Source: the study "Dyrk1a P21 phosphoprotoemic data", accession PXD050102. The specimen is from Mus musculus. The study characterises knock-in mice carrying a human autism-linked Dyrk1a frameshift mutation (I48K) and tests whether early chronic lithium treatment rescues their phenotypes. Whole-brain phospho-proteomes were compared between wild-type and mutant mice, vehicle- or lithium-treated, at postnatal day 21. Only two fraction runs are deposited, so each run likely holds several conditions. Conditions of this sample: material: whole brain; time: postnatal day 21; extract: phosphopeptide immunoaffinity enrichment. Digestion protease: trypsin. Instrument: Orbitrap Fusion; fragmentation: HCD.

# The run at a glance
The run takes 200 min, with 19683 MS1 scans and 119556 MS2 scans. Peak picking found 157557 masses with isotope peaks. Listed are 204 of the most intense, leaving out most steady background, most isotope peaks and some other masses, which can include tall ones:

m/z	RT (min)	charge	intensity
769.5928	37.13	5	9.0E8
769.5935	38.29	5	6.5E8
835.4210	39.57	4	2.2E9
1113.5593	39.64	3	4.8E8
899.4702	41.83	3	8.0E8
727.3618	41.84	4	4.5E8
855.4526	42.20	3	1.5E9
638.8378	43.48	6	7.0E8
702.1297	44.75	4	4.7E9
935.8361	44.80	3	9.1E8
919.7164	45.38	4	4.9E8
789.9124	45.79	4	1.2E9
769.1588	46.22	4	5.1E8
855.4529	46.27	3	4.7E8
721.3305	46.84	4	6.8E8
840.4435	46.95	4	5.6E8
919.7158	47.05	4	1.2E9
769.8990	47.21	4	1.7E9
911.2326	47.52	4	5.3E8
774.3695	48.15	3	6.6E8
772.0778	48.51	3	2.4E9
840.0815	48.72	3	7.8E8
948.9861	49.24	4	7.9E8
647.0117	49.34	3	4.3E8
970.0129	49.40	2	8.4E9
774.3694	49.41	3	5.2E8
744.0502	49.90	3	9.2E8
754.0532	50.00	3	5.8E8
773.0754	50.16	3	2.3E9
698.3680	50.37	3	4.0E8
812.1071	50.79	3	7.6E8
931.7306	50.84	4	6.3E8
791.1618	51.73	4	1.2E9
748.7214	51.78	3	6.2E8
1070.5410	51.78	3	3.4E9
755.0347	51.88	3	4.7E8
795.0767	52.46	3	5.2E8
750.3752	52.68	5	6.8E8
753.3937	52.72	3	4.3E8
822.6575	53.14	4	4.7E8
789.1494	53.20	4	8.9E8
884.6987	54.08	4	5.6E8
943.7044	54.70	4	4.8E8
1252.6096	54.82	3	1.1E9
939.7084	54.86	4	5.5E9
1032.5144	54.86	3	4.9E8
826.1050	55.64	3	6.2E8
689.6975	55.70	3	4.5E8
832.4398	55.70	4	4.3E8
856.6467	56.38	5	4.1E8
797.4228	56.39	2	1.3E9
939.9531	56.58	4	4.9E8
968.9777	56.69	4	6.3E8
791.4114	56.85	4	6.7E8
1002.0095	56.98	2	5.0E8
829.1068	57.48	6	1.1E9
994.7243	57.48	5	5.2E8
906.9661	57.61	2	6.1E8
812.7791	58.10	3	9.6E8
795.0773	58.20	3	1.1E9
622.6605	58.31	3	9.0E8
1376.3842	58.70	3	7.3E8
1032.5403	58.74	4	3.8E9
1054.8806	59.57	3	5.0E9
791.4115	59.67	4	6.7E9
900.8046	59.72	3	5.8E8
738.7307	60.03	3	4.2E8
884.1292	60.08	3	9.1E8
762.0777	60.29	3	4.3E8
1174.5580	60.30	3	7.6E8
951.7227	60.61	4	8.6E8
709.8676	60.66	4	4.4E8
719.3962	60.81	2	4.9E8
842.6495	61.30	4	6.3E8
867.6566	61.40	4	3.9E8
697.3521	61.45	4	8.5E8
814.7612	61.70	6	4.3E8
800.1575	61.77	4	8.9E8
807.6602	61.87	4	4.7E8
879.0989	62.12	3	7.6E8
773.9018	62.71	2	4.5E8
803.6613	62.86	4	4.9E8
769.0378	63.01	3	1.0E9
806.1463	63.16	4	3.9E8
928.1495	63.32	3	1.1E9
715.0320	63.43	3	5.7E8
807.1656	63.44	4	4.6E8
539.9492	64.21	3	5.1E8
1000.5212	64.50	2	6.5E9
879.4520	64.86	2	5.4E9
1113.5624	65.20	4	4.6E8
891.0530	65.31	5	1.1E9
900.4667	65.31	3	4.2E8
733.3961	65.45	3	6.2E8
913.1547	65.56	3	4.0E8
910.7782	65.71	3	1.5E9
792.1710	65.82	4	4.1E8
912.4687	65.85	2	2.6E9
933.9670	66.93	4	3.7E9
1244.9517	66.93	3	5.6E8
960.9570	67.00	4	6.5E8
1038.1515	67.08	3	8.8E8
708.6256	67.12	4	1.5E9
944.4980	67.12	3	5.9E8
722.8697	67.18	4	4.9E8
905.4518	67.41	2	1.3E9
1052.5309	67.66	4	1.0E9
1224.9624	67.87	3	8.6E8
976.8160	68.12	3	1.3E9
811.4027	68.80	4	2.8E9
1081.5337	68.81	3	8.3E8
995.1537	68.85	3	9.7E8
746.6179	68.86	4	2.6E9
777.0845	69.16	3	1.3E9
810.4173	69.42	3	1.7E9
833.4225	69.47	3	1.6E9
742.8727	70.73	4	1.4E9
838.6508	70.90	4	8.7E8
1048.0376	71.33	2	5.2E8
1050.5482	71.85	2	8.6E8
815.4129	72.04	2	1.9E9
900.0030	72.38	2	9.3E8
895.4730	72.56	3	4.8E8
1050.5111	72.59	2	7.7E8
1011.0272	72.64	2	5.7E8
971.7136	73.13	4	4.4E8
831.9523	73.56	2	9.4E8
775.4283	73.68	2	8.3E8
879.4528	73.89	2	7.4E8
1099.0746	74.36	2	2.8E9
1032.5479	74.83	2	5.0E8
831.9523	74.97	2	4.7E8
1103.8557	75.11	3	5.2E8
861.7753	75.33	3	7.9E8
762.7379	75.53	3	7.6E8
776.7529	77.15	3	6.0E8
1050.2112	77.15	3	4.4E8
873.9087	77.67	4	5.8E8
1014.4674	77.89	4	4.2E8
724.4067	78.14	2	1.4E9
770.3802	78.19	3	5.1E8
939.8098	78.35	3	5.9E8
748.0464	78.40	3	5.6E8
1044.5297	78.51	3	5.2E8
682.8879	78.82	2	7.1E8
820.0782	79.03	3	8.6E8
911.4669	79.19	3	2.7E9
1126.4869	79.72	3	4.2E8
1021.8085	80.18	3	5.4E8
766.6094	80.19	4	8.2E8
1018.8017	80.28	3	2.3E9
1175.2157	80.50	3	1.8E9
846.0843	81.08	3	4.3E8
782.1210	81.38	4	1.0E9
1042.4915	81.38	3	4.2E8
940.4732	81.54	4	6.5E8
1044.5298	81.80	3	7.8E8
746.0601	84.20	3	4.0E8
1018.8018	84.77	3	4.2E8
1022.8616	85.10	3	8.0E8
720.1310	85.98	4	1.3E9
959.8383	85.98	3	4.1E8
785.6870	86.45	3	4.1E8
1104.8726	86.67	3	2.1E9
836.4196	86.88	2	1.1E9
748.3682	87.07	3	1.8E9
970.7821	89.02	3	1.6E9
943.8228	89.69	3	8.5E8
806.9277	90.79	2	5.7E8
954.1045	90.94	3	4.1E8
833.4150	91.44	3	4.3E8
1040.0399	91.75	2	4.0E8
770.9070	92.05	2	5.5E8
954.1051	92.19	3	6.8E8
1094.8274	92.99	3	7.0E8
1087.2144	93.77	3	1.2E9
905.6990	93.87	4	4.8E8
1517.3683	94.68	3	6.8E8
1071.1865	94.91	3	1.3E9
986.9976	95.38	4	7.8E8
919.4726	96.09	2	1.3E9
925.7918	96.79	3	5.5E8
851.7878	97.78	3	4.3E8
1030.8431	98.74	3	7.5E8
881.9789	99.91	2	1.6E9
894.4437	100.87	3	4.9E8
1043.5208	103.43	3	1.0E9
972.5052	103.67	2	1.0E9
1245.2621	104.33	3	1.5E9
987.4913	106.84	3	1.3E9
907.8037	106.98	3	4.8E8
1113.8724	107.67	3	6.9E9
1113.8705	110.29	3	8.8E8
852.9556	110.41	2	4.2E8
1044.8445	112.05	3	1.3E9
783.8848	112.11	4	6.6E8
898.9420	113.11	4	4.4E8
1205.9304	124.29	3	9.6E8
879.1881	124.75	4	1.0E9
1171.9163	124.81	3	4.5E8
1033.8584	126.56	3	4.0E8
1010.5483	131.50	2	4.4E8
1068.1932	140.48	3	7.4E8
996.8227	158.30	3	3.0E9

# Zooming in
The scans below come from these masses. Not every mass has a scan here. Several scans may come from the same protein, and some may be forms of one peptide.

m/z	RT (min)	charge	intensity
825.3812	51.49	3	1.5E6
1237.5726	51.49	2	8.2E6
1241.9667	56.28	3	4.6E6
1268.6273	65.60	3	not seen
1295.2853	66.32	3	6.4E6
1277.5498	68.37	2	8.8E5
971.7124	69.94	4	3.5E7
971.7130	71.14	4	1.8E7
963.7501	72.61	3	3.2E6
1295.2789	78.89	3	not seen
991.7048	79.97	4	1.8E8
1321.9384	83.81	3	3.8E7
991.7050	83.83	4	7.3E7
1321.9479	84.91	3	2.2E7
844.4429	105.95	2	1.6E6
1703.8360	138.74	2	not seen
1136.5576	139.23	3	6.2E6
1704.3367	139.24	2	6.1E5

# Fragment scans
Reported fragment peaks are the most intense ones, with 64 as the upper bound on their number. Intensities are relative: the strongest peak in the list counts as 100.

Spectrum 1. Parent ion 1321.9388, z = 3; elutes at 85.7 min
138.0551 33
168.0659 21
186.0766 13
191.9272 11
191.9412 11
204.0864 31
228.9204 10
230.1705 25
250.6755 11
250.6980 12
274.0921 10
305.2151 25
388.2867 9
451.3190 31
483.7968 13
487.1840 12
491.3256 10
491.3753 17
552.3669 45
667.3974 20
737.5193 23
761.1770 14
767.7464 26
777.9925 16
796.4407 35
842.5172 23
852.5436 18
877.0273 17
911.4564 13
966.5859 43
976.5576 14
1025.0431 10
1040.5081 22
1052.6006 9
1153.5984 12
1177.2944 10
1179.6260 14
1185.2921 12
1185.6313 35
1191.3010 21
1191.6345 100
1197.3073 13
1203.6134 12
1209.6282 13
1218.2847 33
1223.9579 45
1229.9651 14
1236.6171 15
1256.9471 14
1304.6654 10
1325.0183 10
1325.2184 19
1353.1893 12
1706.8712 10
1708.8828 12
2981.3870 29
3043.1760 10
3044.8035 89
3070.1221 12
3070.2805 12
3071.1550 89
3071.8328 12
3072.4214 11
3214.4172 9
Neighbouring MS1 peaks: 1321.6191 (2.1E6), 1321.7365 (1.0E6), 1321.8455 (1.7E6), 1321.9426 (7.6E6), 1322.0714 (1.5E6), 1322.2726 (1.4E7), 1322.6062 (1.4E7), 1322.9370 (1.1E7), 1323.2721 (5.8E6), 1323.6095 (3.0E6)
What each peak is: 451.3190 is y1 +K(+304.21), 552.3669 is y2 +T, 667.3974 is y3 +D, 796.4407 is y4 +E, 911.4564 is y5 +D, 1040.5081 is y6 +E, 1153.5984 is y7 +I, 737.5193 is b1 +(+304.21)-K(+304.21), 966.5859 is b3 +ND, 483.7968 is b3++, 777.9925 is b6++ +GVK(+304.21), 842.5172 is b7++ +E, 1236.6171 is y8-H3PO4, 877.0273 is b8-H3PO4++, 1025.0431 is b10-H3PO4++, 305.2151 is tag ion
Interpretation: (+304.21)-K(+304.21)NDGVK(+304.21)ES(+79.97)S(+79.97)ES(+79.97)TNTT(+79.97)IEDEDTK(+304.21) [35%] / (+304.21)-K(+304.21)NDGVK(+304.21)ES(+79.97)S(+79.97)EST(+79.97)NTT(+79.97)IEDEDTK(+304.21) [20%] / (+304.21)-K(+304.21)NDGVK(+304.21)ES(+79.97)S(+79.97)ESTNT(+79.97)T(+79.97)IEDEDTK(+304.21) [20%] / (+304.21)-K(+304.21)NDGVK(+304.21)ES(+79.97)S(+79.97)ES(+79.97)TNT(+79.97)TIEDEDTK(+304.21) [5%]
Source protein: Calcium/calmodulin-dependent protein kinase type II subunit alpha (Camk2a, P11798)

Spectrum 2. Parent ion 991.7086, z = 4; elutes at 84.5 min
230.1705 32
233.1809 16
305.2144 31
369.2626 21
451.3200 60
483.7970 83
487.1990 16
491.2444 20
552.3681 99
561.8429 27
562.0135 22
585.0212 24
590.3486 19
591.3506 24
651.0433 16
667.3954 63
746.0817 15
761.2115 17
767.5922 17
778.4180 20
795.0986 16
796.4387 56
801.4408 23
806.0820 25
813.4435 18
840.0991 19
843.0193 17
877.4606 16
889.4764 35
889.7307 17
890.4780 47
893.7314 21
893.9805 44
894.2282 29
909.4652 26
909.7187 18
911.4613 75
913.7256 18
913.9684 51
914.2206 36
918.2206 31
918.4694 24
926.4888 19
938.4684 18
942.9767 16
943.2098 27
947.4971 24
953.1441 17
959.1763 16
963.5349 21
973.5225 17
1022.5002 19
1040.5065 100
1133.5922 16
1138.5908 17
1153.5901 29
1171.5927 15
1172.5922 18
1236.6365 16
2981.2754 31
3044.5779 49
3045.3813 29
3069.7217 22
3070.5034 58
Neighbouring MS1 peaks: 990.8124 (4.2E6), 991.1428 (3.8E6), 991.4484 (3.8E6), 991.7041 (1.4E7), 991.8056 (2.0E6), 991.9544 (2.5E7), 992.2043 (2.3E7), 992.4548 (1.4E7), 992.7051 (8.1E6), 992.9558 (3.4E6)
What each peak is: 451.3200 is y1 +K(+304.21), 552.3681 is y2 +T, 667.3954 is y3 +D, 796.4387 is y4 +E, 911.4613 is y5 +D, 1040.5065 is y6 +E, 1153.5901 is y7 +I, 369.2626 is b1++ +(+304.21)-K(+304.21), 483.7970 is b3++ +ND, 561.8429 is b5++ +GV, 562.0135 is b7+++ +K(+304.21)E, 1022.5002 is y6-H2O, 1236.6365 is y8-H3PO4, 305.2144 is tag ion
Interpretation: (+304.21)-K(+304.21)NDGVK(+304.21)ES(+79.97)S(+79.97)ES(+79.97)TNTT(+79.97)IEDEDTK(+304.21) [20%] / (+304.21)-K(+304.21)NDGVK(+304.21)ES(+79.97)S(+79.97)EST(+79.97)NTT(+79.97)IEDEDTK(+304.21) [10%] / (+304.21)-K(+304.21)NDGVK(+304.21)ES(+79.97)SES(+79.97)T(+79.97)NTT(+79.97)IEDEDTK(+304.21) [10%] / (+304.21)-K(+304.21)NDGVK(+304.21)ESS(+79.97)ES(+79.97)T(+79.97)NTT(+79.97)IEDEDTK(+304.21) [10%]
Source protein: Calcium/calmodulin-dependent protein kinase type II subunit alpha (Camk2a, P11798), if the peptide is right

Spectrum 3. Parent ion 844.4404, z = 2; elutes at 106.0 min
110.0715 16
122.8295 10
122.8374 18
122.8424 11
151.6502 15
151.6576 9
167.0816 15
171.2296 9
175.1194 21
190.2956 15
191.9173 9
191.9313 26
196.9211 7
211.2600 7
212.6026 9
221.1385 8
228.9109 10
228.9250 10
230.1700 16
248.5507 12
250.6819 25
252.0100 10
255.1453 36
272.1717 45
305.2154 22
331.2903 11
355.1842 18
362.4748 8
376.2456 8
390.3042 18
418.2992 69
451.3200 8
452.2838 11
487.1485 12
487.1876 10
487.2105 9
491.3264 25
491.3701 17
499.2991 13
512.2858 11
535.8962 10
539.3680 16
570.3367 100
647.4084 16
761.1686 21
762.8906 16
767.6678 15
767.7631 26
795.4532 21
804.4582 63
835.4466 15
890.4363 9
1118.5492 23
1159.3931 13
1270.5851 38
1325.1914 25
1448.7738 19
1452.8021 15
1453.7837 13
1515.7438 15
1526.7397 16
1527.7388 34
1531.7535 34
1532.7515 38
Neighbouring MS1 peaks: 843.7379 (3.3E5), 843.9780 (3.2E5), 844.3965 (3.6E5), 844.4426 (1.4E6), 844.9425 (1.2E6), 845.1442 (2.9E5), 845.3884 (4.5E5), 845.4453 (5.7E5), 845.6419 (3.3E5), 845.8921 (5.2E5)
What each peak is: 175.1194 is y1 +R, 272.1717 is y2 +P, 499.2991 is y5 +GGI, 570.3367 is y6 +A, 1270.5851 is y11, 418.2992 is b1 +(+304.21)-I, 647.4084 is b3 +TQ, 890.4363 is b4 +Y(+79.97), 1118.5492 is b6 +LD, 255.1453 is y2-NH3, 390.3042 is a1, 795.4532 is p-H3PO4++, 305.2154 is tag ion
Interpretation: (+304.21)-ITQY(+79.97)LDAGGIPR [99%]
Source protein: Calcium/calmodulin-dependent protein kinase type II subunit alpha (Camk2a, P11798)

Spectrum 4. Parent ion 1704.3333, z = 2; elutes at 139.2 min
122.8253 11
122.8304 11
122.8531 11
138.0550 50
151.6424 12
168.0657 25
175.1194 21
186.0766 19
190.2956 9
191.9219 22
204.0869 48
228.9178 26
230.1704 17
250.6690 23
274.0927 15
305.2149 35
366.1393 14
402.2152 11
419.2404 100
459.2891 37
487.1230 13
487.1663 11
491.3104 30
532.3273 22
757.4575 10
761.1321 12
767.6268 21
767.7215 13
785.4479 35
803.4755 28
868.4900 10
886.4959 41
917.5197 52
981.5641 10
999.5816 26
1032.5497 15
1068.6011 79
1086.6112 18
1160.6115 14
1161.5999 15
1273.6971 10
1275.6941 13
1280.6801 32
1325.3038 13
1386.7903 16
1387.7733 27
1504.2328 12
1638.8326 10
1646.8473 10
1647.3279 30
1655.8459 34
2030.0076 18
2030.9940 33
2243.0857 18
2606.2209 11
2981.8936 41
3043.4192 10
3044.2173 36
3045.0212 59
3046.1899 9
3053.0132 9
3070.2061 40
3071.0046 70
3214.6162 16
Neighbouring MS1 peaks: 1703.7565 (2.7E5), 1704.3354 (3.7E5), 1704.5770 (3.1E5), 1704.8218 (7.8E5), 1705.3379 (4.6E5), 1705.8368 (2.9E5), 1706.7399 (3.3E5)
What each peak is: 175.1194 is y1 +R, 419.2404 is y3 +PF, 532.3273 is y4 +I, 803.4755 is y7 +GTI, 917.5197 is y8 +N, 1032.5497 is y9 +D, 1160.6115 is y10 +Q, 1273.6971 is y11 +I, 1386.7903 is y12 +I, 2030.0076 is y18, 459.2891 is b2 +(+304.21)-PG, 785.4479 is b5 +PTQ, 886.4959 is b6 +T, 999.5816 is b7 +L, 402.2152 is y3-NH3, 868.4900 is b6-H2O, 981.5641 is b7-H2O, 1068.6011 is b8-H3PO4, 1280.6801 is b10-H3PO4, 757.4575 is a5, 305.2149 is tag ion, 2030.9940 is y18 isotope
Interpretation: (+304.21)-PGPTQTLS(+79.97)PN(+0.98)GENNNDIIQDNGTIIPFR [85%]
Source protein: Microtubule-associated protein RP/EB family member 2 (Mapre2, Q8R001)

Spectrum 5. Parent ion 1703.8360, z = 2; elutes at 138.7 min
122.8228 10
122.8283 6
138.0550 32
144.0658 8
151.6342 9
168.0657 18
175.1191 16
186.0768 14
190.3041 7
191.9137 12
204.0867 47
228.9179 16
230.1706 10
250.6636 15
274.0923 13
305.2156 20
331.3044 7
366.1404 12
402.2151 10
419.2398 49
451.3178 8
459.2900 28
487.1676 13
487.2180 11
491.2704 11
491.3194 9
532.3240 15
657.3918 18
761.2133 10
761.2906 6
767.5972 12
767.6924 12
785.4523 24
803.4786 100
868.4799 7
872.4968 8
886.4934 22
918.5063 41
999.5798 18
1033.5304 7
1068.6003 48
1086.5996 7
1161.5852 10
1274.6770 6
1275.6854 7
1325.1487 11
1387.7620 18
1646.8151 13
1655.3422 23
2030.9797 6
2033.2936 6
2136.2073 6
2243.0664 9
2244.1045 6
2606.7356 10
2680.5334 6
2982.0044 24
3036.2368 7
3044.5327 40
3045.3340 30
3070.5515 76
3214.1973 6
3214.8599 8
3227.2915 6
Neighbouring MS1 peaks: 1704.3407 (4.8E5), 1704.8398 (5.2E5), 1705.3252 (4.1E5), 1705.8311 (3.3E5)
Compared with scan 4, this peptide measures about 0.99 Da lighter. Recurring here: scan 4's b2, b5, b6, b7, y1, y3, y4 and y7.
What each peak is: 175.1191 is y1 +R, 419.2398 is y3 +PF, 532.3240 is y4 +I, 803.4786 is y7 +GTI, 459.2900 is b2 +(+304.21)-PG, 657.3918 is b4 +PT, 785.4523 is b5 +Q, 886.4934 is b6 +T, 999.5798 is b7 +L, 402.2151 is y3-NH3, 868.4799 is b6-H2O, 1068.6003 is b8-H3PO4, 305.2156 is tag ion
Interpretation: (+304.21)-PGPTQTLS(+79.97)PNGENNNDIIQDNGTIIPFR [85%]
Source protein: Microtubule-associated protein RP/EB family member 2 (Mapre2, Q8R001)

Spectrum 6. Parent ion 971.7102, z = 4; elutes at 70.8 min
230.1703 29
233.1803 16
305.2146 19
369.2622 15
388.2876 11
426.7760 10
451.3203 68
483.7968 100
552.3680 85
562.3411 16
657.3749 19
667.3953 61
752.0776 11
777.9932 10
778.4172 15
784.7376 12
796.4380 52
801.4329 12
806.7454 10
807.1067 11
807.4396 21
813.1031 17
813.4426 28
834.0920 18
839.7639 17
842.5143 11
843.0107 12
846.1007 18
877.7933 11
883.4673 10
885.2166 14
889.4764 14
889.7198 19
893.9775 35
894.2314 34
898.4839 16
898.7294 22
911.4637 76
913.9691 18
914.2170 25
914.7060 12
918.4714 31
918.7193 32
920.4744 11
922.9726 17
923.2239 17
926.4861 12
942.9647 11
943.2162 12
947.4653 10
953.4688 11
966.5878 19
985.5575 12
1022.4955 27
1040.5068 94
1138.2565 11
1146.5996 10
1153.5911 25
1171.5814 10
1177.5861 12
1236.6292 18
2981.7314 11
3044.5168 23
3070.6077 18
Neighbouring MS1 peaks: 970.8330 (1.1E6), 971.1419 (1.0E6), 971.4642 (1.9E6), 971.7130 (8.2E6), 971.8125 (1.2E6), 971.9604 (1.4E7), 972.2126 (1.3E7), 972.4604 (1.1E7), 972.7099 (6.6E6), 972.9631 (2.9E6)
What each peak is: 451.3203 is y1 +K(+304.21), 552.3680 is y2 +T, 667.3953 is y3 +D, 796.4380 is y4 +E, 911.4637 is y5 +D, 1040.5068 is y6 +E, 1153.5911 is y7 +I, 369.2622 is b1++ +(+304.21)-K(+304.21), 966.5878 is b3 +ND, 483.7968 is b3++, 777.9932 is b6++ +GVK(+304.21), 842.5143 is b7++ +E, 1022.4955 is y6-H2O, 1236.6292 is y8-H3PO4, 305.2146 is tag ion, 843.0107 is b7++ isotope
Interpretation: (+304.21)-K(+304.21)NDGVK(+304.21)ESS(+79.97)ES(+79.97)TNTT(+79.97)IEDEDTK(+304.21) [15%] / (+304.21)-K(+304.21)NDGVK(+304.21)ES(+79.97)S(+79.97)ESTNTT(+79.97)IEDEDTK(+304.21) [10%] / (+304.21)-K(+304.21)NDGVK(+304.21)ES(+79.97)SES(+79.97)TNTT(+79.97)IEDEDTK(+304.21) [10%] / (+304.21)-K(+304.21)NDGVK(+304.21)ESSES(+79.97)T(+79.97)NTT(+79.97)IEDEDTK(+304.21) [10%]
Source protein: Calcium/calmodulin-dependent protein kinase type II subunit alpha (Camk2a, P11798), if the peptide is right

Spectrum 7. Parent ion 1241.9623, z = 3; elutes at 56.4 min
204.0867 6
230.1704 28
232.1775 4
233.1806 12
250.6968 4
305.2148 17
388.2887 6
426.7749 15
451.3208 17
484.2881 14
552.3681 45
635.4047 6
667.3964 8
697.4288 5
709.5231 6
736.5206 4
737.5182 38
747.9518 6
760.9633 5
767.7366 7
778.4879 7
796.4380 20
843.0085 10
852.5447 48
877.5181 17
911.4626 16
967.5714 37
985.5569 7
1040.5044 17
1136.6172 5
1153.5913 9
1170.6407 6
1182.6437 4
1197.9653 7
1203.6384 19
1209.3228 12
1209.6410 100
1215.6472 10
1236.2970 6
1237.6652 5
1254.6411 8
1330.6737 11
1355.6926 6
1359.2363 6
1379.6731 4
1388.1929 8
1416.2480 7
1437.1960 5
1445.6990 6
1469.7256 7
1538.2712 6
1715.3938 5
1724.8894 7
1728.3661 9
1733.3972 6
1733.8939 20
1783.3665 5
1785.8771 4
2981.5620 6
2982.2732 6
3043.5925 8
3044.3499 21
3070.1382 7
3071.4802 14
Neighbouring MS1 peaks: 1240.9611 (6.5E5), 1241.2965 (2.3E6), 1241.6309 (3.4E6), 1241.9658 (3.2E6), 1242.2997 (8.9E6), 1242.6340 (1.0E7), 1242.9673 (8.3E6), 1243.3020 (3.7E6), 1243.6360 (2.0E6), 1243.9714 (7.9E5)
What each peak is: 451.3208 is y1 +K(+304.21), 552.3681 is y2 +T, 667.3964 is y3 +D, 796.4380 is y4 +E, 911.4626 is y5 +D, 1040.5044 is y6 +E, 1153.5913 is y7 +I, 1254.6411 is y8 +T, 1355.6926 is y9 +T, 1469.7256 is y10 +N, 1379.6731 is y19++, 737.5182 is b1 +(+304.21)-K(+304.21), 1330.6737 is y19-H3PO4++, 1388.1929 is y20-H3PO4++, 709.5231 is a1, 1209.3228 is p-H3PO4+++, 1236.2970 is p-NH3+++, 305.2148 is tag ion
Interpretation: (+304.21)-K(+304.21)NDGVK(+304.21)ES(+79.97)SESTNTTIEDEDTK(+304.21) [30%] / (+304.21)-K(+304.21)NDGVK(+304.21)ESS(+79.97)ESTNTTIEDEDTK(+304.21) [25%] / (+304.21)-K(+304.21)NDGVK(+304.21)ESSES(+79.97)TNTTIEDEDTK(+304.21) [25%] / (+304.21)-K(+304.21)NDGVK(+304.21)ESSEST(+79.97)NTTIEDEDTK(+304.21) [15%]
Source protein: Calcium/calmodulin-dependent protein kinase type II subunit alpha (Camk2a, P11798)

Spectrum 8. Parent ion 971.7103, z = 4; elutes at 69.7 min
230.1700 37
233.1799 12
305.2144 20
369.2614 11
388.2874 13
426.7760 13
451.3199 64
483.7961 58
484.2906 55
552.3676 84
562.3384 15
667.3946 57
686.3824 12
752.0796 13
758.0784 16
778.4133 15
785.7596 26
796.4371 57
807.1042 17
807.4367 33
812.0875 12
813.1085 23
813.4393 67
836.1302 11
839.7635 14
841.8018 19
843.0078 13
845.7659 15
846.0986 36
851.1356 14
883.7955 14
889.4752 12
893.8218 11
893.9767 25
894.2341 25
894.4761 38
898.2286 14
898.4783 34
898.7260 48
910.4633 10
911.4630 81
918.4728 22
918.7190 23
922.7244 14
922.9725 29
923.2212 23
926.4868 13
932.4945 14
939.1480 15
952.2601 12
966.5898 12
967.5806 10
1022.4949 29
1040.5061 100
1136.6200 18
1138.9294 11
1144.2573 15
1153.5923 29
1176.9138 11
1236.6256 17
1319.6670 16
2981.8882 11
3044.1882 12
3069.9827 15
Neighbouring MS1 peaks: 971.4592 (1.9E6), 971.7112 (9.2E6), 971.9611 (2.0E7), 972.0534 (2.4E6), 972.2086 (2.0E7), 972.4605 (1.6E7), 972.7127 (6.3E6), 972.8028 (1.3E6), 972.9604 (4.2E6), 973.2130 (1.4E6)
What each peak is: 451.3199 is y1 +K(+304.21), 552.3676 is y2 +T, 667.3946 is y3 +D, 796.4371 is y4 +E, 911.4630 is y5 +D, 1040.5061 is y6 +E, 1153.5923 is y7 +I, 369.2614 is b1++ +(+304.21)-K(+304.21), 966.5898 is b3 +ND, 483.7961 is b3++, 1022.4949 is y6-H2O, 1236.6256 is y8-H3PO4, 305.2144 is tag ion
Interpretation: (+304.21)-K(+304.21)NDGVK(+304.21)ES(+79.97)S(+79.97)ESTNTT(+79.97)IEDEDTK(+304.21) [15%] / (+304.21)-K(+304.21)NDGVK(+304.21)ES(+79.97)SES(+79.97)TNTT(+79.97)IEDEDTK(+304.21) [10%] / (+304.21)-K(+304.21)NDGVK(+304.21)ESS(+79.97)ES(+79.97)TNTT(+79.97)IEDEDTK(+304.21) [10%] / (+304.21)-K(+304.21)NDGVK(+304.21)ES(+79.97)SEST(+79.97)NTT(+79.97)IEDEDTK(+304.21) [5%]
Source protein: Calcium/calmodulin-dependent protein kinase type II subunit alpha (Camk2a, P11798), if the peptide is right

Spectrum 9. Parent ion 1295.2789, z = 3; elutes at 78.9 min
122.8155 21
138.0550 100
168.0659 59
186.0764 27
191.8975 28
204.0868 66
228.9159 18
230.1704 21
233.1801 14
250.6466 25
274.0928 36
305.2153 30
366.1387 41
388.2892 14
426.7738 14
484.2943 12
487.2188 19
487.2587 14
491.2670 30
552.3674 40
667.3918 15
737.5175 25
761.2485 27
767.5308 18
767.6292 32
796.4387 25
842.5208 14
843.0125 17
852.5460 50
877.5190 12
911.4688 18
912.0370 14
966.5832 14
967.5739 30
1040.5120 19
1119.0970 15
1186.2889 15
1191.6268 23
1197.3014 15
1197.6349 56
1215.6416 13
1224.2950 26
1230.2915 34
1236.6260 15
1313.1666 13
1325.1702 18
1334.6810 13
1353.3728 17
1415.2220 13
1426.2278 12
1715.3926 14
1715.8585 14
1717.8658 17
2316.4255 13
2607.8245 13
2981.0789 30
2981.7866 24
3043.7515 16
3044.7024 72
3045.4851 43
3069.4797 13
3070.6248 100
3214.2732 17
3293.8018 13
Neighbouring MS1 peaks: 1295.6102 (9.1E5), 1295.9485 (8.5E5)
What each peak is: 552.3674 is y2 +TK(+304.21), 667.3918 is y3 +D, 796.4387 is y4 +E, 911.4688 is y5 +D, 1040.5120 is y6 +E, 737.5175 is b1 +(+304.21)-K(+304.21), 966.5832 is b3 +ND, 842.5208 is b7++, 1236.6260 is y8-H3PO4, 877.5190 is b8-NH3++, 1119.0970 is b12-H3PO4++, 305.2153 is tag ion
Interpretation: (+304.21)-K(+304.21)NDGVK(+304.21)ESSES(+79.97)T(+79.97)NTT(+79.97)IEDEDTK(+304.21) [15%] / (+304.21)-K(+304.21)NDGVK(+304.21)ESS(+79.97)EST(+79.97)NTT(+79.97)IEDEDTK(+304.21) [15%] / (+304.21)-K(+304.21)NDGVK(+304.21)ESS(+79.97)ES(+79.97)TNTT(+79.97)IEDEDTK(+304.21) [10%] / (+304.21)-K(+304.21)NDGVK(+304.21)ES(+79.97)SEST(+79.97)NTT(+79.97)IEDEDTK(+304.21) [10%]
Source protein: Calcium/calmodulin-dependent protein kinase type II subunit alpha (Camk2a, P11798), if the peptide is right

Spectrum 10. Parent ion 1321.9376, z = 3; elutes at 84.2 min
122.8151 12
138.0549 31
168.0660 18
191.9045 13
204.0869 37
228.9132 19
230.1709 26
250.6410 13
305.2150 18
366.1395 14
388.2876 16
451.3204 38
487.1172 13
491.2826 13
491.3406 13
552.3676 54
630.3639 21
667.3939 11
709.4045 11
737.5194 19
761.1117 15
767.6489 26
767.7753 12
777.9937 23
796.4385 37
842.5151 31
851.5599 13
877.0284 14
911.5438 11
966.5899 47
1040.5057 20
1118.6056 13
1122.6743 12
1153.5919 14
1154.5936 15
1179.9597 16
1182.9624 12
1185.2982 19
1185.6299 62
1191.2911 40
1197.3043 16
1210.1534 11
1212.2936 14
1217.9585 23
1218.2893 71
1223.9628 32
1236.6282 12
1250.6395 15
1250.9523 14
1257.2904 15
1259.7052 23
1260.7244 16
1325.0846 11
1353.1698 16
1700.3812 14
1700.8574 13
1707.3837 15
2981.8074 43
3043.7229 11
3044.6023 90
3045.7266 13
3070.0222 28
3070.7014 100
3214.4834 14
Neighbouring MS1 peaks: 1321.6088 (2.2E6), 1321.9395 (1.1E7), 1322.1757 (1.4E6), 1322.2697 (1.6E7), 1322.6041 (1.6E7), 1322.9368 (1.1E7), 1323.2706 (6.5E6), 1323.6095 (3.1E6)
What each peak is: 451.3204 is y1 +K(+304.21), 552.3676 is y2 +T, 667.3939 is y3 +D, 796.4385 is y4 +E, 1040.5057 is y6 +ED, 1153.5919 is y7 +I, 737.5194 is b1 +(+304.21)-K(+304.21), 851.5599 is b2 +N, 966.5899 is b3 +D, 1122.6743 is b5 +GV, 777.9937 is b6++ +K(+304.21), 842.5151 is b7++ +E, 1236.6282 is y8-H3PO4, 877.0284 is b8-H3PO4++, 305.2150 is tag ion, 1154.5936 is y7 isotope
Interpretation: (+304.21)-K(+304.21)NDGVK(+304.21)ES(+79.97)S(+79.97)ES(+79.97)TNTT(+79.97)IEDEDTK(+304.21) [20%] / (+304.21)-K(+304.21)NDGVK(+304.21)ES(+79.97)SES(+79.97)T(+79.97)NTT(+79.97)IEDEDTK(+304.21) [15%] / (+304.21)-K(+304.21)NDGVK(+304.21)ES(+79.97)SES(+79.97)TNT(+79.97)T(+79.97)IEDEDTK(+304.21) [15%] / (+304.21)-K(+304.21)NDGVK(+304.21)ES(+79.97)S(+79.97)EST(+79.97)NTT(+79.97)IEDEDTK(+304.21) [10%]
Source protein: Calcium/calmodulin-dependent protein kinase type II subunit alpha (Camk2a, P11798), if the peptide is right

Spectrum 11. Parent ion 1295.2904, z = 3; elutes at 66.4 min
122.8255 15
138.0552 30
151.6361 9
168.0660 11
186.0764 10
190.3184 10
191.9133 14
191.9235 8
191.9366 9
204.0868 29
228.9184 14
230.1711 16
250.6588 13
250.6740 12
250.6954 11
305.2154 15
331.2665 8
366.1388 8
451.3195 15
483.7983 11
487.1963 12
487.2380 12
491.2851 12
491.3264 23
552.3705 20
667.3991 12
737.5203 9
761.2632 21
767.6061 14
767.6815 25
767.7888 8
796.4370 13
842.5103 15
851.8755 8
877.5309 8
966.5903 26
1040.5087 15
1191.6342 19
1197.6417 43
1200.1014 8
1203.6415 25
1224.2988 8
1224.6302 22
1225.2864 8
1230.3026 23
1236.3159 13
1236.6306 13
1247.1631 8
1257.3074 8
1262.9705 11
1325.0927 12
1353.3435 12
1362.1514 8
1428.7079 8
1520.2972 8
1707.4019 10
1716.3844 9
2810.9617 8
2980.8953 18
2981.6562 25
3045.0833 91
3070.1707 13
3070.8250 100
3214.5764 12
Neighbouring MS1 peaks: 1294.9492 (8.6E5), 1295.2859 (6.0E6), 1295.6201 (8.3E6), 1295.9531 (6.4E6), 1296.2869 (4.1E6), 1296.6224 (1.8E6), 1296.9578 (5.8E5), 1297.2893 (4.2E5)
What each peak is: 451.3195 is y1 +K(+304.21), 552.3705 is y2 +T, 667.3991 is y3 +D, 796.4370 is y4 +E, 1040.5087 is y6 +ED, 737.5203 is b1 +(+304.21)-K(+304.21), 966.5903 is b3 +ND, 483.7983 is b3++, 842.5103 is b7++, 1236.6306 is y8-H3PO4, 877.5309 is b8-NH3++, 305.2154 is tag ion
Interpretation: (+304.21)-K(+304.21)NDGVK(+304.21)ESS(+79.97)ES(+79.97)TNTT(+79.97)IEDEDTK(+304.21) [10%] / (+304.21)-K(+304.21)NDGVK(+304.21)ESSES(+79.97)T(+79.97)NTT(+79.97)IEDEDTK(+304.21) [10%] / (+304.21)-K(+304.21)NDGVK(+304.21)ESSES(+79.97)TNT(+79.97)T(+79.97)IEDEDTK(+304.21) [10%] / (+304.21)-K(+304.21)NDGVK(+304.21)ES(+79.97)S(+79.97)ESTNTT(+79.97)IEDEDTK(+304.21) [10%]
Source protein: Calcium/calmodulin-dependent protein kinase type II subunit alpha (Camk2a, P11798), if the peptide is right

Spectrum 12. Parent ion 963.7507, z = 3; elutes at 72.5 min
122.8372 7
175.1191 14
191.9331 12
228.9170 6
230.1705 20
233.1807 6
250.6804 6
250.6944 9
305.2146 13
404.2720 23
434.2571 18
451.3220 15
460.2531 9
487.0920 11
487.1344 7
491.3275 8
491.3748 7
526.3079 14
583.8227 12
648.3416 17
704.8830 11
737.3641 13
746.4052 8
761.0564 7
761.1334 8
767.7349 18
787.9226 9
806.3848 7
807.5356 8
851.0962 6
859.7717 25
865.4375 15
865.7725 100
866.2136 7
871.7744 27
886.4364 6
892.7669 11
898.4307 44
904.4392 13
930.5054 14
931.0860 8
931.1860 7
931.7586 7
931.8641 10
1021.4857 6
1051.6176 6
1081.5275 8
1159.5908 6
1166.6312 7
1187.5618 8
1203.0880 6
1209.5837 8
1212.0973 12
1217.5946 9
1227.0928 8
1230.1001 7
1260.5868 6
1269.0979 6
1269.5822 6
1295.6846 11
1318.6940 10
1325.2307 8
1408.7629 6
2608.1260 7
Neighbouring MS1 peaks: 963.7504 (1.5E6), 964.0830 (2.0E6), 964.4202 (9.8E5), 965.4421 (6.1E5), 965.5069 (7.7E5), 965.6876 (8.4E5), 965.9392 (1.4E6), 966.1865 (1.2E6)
What each peak is: 175.1191 is y1 +R, 807.5356 is y4 +TK(+304.21)V, 404.2720 is y4++, 526.3079 is y6++ +ED, 1166.6312 is y7 +D, 583.8227 is y7++, 1295.6846 is y8 +E, 648.3416 is y8++, 1408.7629 is y9 +I, 704.8830 is y9++, 434.2571 is b1 +(+304.21)-E, 737.3641 is b4 +SSE, 746.4052 is y10-H3PO4++, 806.3848 is b5-H3PO4, 1021.4857 is b7-H3PO4, 931.0860 is p-H3PO4+++, 305.2146 is tag ion
Interpretation: (+304.21)-ESSES(+79.97)TNT(+79.97)T(+79.97)IEDEDTK(+304.21)VR [55%] / (+304.21)-ESSES(+79.97)T(+79.97)NTT(+79.97)IEDEDTK(+304.21)VR [20%] / (+304.21)-ESSEST(+79.97)NT(+79.97)T(+79.97)IEDEDTK(+304.21)VR [15%]
Source protein: Calcium/calmodulin-dependent protein kinase type II subunit alpha (Camk2a, P11798)

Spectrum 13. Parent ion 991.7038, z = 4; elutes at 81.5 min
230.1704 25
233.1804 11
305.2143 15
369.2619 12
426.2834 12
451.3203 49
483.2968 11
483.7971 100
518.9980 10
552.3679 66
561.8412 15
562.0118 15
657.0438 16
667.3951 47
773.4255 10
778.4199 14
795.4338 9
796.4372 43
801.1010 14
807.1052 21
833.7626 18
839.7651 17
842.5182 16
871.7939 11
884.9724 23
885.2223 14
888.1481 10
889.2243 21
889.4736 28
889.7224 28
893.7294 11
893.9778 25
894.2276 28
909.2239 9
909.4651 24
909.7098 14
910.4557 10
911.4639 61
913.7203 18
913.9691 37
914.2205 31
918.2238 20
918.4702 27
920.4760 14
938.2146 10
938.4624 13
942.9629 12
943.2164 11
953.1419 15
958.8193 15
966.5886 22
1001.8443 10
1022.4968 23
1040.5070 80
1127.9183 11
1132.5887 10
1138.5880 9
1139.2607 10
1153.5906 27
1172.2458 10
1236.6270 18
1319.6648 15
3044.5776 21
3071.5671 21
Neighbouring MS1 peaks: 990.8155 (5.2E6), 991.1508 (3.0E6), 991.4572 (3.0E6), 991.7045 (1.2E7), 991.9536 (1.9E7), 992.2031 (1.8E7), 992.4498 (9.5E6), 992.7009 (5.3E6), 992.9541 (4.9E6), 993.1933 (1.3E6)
What each peak is: 451.3203 is y1 +K(+304.21), 552.3679 is y2 +T, 667.3951 is y3 +D, 796.4372 is y4 +E, 911.4639 is y5 +D, 1040.5070 is y6 +E, 1153.5906 is y7 +I, 369.2619 is b1++ +(+304.21)-K(+304.21), 426.2834 is b2++ +N, 966.5886 is b3 +D, 483.7971 is b3++, 561.8412 is b5++ +GV, 518.9980 is b6+++ +K(+304.21), 842.5182 is b7++ +E, 562.0118 is b7+++, 778.4199 is y4-H2O, 1022.4968 is y6-H2O, 1236.6270 is y8-H3PO4, 305.2143 is tag ion
Interpretation: (+304.21)-K(+304.21)NDGVK(+304.21)ES(+79.97)S(+79.97)ES(+79.97)TNTT(+79.97)IEDEDTK(+304.21) [20%] / (+304.21)-K(+304.21)NDGVK(+304.21)ESS(+79.97)ES(+79.97)T(+79.97)NTT(+79.97)IEDEDTK(+304.21) [15%] / (+304.21)-K(+304.21)NDGVK(+304.21)ES(+79.97)S(+79.97)EST(+79.97)NTT(+79.97)IEDEDTK(+304.21) [10%] / (+304.21)-K(+304.21)NDGVK(+304.21)ES(+79.97)SES(+79.97)T(+79.97)NTT(+79.97)IEDEDTK(+304.21) [10%]
Source protein: Calcium/calmodulin-dependent protein kinase type II subunit alpha (Camk2a, P11798), if the peptide is right

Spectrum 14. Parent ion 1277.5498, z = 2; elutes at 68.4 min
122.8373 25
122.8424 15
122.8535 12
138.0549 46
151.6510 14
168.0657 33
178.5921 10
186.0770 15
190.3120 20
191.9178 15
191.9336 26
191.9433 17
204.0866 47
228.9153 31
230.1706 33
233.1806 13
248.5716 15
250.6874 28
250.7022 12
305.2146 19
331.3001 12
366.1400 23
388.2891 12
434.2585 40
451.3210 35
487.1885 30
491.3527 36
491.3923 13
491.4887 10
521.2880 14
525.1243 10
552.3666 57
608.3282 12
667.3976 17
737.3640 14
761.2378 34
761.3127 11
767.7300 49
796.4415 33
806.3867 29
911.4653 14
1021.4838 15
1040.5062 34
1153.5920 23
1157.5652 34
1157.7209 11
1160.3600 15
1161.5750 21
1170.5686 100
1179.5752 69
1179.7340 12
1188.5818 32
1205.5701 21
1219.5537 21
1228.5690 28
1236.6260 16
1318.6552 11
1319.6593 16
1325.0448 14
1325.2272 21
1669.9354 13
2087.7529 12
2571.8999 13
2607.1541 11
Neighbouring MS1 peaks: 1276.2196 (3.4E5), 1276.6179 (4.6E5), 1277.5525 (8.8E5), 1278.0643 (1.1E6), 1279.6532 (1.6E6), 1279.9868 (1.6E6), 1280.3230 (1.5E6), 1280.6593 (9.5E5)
What each peak is: 451.3210 is y1 +K(+304.21), 552.3666 is y2 +T, 667.3976 is y3 +D, 796.4415 is y4 +E, 911.4653 is y5 +D, 1040.5062 is y6 +E, 1153.5920 is y7 +I, 434.2585 is b1 +(+304.21)-E, 521.2880 is b2 +S, 608.3282 is b3 +S, 737.3640 is b4 +E, 1236.6260 is y8-H3PO4, 806.3867 is b5-H3PO4, 1021.4838 is b7-H3PO4, 1228.5690 is p-H3PO4++, 305.2146 is tag ion
Interpretation: (+304.21)-ESSES(+79.97)TNTT(+79.97)IEDEDTK(+304.21) [75%] / (+304.21)-ESSEST(+79.97)NTT(+79.97)IEDEDTK(+304.21) [15%] / (+304.21)-ESSES(+79.97)TNT(+79.97)TIEDEDTK(+304.21) [5%]
Source protein: Calcium/calmodulin-dependent protein kinase type II subunit alpha (Camk2a, P11798)

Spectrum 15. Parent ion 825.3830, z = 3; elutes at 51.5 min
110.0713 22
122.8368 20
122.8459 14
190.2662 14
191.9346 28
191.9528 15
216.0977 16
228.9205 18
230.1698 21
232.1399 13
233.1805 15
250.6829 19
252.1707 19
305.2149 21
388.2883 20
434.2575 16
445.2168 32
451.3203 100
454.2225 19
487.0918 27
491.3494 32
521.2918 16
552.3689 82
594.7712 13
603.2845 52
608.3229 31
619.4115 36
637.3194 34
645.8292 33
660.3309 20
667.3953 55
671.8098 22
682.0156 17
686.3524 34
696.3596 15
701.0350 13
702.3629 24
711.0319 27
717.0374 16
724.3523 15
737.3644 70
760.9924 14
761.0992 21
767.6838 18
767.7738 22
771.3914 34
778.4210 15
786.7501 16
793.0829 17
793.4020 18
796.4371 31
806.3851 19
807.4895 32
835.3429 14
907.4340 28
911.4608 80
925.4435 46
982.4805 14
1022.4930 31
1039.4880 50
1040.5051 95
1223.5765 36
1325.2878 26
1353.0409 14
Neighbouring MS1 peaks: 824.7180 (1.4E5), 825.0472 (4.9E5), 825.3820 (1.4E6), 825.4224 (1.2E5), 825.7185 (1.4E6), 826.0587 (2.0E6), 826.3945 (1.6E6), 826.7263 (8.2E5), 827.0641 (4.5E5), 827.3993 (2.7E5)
What each peak is: 451.3203 is y1 +K(+304.21), 552.3689 is y2 +T, 667.3953 is y3 +D, 796.4371 is y4 +E, 911.4608 is y5 +D, 1040.5051 is y6 +E, 434.2575 is b1 +(+304.21)-E, 521.2918 is b2 +S, 608.3229 is b3 +S, 737.3644 is b4 +E, 925.4435 is b6 +ST, 1039.4880 is b7 +N, 778.4210 is y4-H2O, 1022.4930 is y6-H2O, 806.3851 is b5-H2O, 907.4340 is b6-H2O, 1223.5765 is b9-H3PO4, 216.0977 is int(TN), 305.2149 is tag ion
Interpretation: (+304.21)-ESSESTNTT(+79.97)IEDEDTK(+304.21) [45%] / (+304.21)-ESSESTNT(+79.97)TIEDEDTK(+304.21) [45%]
Source protein: Calcium/calmodulin-dependent protein kinase type II subunit alpha (Camk2a, P11798)

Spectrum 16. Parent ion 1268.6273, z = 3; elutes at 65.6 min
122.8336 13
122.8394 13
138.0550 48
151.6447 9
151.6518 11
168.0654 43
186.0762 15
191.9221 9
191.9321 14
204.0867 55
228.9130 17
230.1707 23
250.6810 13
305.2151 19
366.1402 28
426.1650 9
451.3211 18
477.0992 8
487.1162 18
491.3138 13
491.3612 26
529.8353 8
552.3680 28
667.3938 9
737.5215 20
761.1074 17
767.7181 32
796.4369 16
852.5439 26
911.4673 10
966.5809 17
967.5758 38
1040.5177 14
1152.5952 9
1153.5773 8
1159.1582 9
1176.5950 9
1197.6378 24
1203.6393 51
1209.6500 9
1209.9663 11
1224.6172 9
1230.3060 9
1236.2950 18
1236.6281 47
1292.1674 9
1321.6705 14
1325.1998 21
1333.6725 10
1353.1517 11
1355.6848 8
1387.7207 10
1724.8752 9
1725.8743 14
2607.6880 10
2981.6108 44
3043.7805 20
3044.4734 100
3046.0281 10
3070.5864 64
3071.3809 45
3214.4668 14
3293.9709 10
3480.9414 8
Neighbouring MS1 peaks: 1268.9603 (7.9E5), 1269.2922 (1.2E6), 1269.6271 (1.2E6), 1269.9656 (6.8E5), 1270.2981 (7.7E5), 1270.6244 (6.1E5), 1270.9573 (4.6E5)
What each peak is: 451.3211 is y1 +K(+304.21), 552.3680 is y2 +T, 667.3938 is y3 +D, 796.4369 is y4 +E, 911.4673 is y5 +D, 1040.5177 is y6 +E, 1153.5773 is y7 +I, 1355.6848 is y9 +TT, 737.5215 is b1 +(+304.21)-K(+304.21), 966.5809 is b3 +ND, 1236.6281 is y8-H2O, 1333.6725 is b16-H3PO4++, 305.2151 is tag ion
Interpretation: (+304.21)-K(+304.21)NDGVK(+304.21)ES(+79.97)S(+79.97)ESTNTTIEDEDTK(+304.21) [20%] / (+304.21)-K(+304.21)NDGVK(+304.21)ESS(+79.97)ES(+79.97)TNTTIEDEDTK(+304.21) [20%] / (+304.21)-K(+304.21)NDGVK(+304.21)ES(+79.97)SES(+79.97)TNTTIEDEDTK(+304.21) [20%] / (+304.21)-K(+304.21)NDGVK(+304.21)ESSES(+79.97)T(+79.97)NTTIEDEDTK(+304.21) [5%]
Source protein: Calcium/calmodulin-dependent protein kinase type II subunit alpha (Camk2a, P11798), if the peptide is right

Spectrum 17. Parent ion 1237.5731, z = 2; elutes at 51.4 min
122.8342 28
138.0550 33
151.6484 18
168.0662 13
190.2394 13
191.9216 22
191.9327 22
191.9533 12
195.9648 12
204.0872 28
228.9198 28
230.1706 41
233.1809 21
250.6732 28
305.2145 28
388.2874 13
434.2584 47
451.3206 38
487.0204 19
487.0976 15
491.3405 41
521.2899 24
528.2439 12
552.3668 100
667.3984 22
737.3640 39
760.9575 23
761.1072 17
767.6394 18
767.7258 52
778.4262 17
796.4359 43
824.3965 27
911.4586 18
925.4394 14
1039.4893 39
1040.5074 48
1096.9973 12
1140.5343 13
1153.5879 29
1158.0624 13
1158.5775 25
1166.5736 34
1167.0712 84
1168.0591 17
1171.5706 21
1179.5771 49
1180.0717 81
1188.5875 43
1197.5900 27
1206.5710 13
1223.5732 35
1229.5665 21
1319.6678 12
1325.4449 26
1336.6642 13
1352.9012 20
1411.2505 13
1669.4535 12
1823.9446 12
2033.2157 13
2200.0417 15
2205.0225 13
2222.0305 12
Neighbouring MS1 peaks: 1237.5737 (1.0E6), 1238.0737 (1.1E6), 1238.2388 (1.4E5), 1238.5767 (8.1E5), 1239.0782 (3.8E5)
What each peak is: 451.3206 is y1 +K(+304.21), 552.3668 is y2 +T, 667.3984 is y3 +D, 796.4359 is y4 +E, 911.4586 is y5 +D, 1040.5074 is y6 +E, 1153.5879 is y7 +I, 434.2584 is b1 +(+304.21)-E, 521.2899 is b2 +S, 737.3640 is b4 +SE, 824.3965 is b5 +S, 925.4394 is b6 +T, 1039.4893 is b7 +N, 1140.5343 is b8 +T, 778.4262 is y4-H2O, 1223.5732 is b9-H3PO4, 1336.6642 is b10-H3PO4, 1188.5875 is p-H3PO4++, 305.2145 is tag ion
Interpretation: (+304.21)-ESSESTNTT(+79.97)IEDEDTK(+304.21) [95%]
Source protein: Calcium/calmodulin-dependent protein kinase type II subunit alpha (Camk2a, P11798)

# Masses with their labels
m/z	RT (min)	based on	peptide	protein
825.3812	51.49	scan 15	(+304.21)-ESSESTNTT(+79.97)IEDEDTK(+304.21) (site uncertain)	Camk2a
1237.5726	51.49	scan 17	(+304.21)-ESSESTNTT(+79.97)IEDEDTK(+304.21)	Camk2a
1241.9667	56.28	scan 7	(+304.21)-K(+304.21)NDGVK(+304.21)ES(+79.97)SESTNTTIEDEDTK(+304.21) (site uncertain)	Camk2a
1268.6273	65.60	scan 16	(+304.21)-K(+304.21)NDGVK(+304.21)ES(+79.97)S(+79.97)ESTNTTIEDEDTK(+304.21) (only a guess)	Camk2a, if the peptide is right
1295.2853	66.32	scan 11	(+304.21)-K(+304.21)NDGVK(+304.21)ESS(+79.97)ES(+79.97)TNTT(+79.97)IEDEDTK(+304.21) (only a guess)	Camk2a, if the peptide is right
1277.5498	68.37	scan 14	(+304.21)-ESSES(+79.97)TNTT(+79.97)IEDEDTK(+304.21) (site uncertain)	Camk2a
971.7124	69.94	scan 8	(+304.21)-K(+304.21)NDGVK(+304.21)ES(+79.97)S(+79.97)ESTNTT(+79.97)IEDEDTK(+304.21) (only a guess)	Camk2a, if the peptide is right
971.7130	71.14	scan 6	(+304.21)-K(+304.21)NDGVK(+304.21)ESS(+79.97)ES(+79.97)TNTT(+79.97)IEDEDTK(+304.21) (only a guess)	Camk2a, if the peptide is right
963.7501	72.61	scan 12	(+304.21)-ESSES(+79.97)TNT(+79.97)T(+79.97)IEDEDTK(+304.21)VR (site uncertain)	Camk2a
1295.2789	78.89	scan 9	(+304.21)-K(+304.21)NDGVK(+304.21)ESSES(+79.97)T(+79.97)NTT(+79.97)IEDEDTK(+304.21) (only a guess)	Camk2a, if the peptide is right
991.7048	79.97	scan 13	(+304.21)-K(+304.21)NDGVK(+304.21)ES(+79.97)S(+79.97)ES(+79.97)TNTT(+79.97)IEDEDTK(+304.21) (only a guess)	Camk2a, if the peptide is right
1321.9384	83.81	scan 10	(+304.21)-K(+304.21)NDGVK(+304.21)ES(+79.97)S(+79.97)ES(+79.97)TNTT(+79.97)IEDEDTK(+304.21) (only a guess)	Camk2a, if the peptide is right
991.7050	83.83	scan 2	(+304.21)-K(+304.21)NDGVK(+304.21)ES(+79.97)S(+79.97)ES(+79.97)TNTT(+79.97)IEDEDTK(+304.21) (only a guess)	Camk2a, if the peptide is right
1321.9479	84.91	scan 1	(+304.21)-K(+304.21)NDGVK(+304.21)ES(+79.97)S(+79.97)ES(+79.97)TNTT(+79.97)IEDEDTK(+304.21) (site uncertain)	Camk2a
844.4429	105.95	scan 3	(+304.21)-ITQY(+79.97)LDAGGIPR	Camk2a
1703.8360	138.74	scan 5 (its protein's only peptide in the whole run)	(+304.21)-PGPTQTLS(+79.97)PNGENNNDIIQDNGTIIPFR	Mapre2 (rests on one peptide)
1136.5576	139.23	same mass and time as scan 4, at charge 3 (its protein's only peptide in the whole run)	(+304.21)-PGPTQTLS(+79.97)PN(+0.98)GENNNDIIQDNGTIIPFR	Mapre2 (rests on one peptide)
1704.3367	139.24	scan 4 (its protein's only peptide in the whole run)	(+304.21)-PGPTQTLS(+79.97)PN(+0.98)GENNNDIIQDNGTIIPFR	Mapre2 (rests on one peptide)

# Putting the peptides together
- Scans 1, 3, 7, 12, 14, 15 and 17: 4 peptides of Calcium/calmodulin-dependent protein kinase type II subunit alpha (Camk2a, P11798). These scans cover residues 323-346 and 434-445 of its 478 residues. Scans 2, 6, 8, 9, 10, 11, 13 and 16 may belong here too.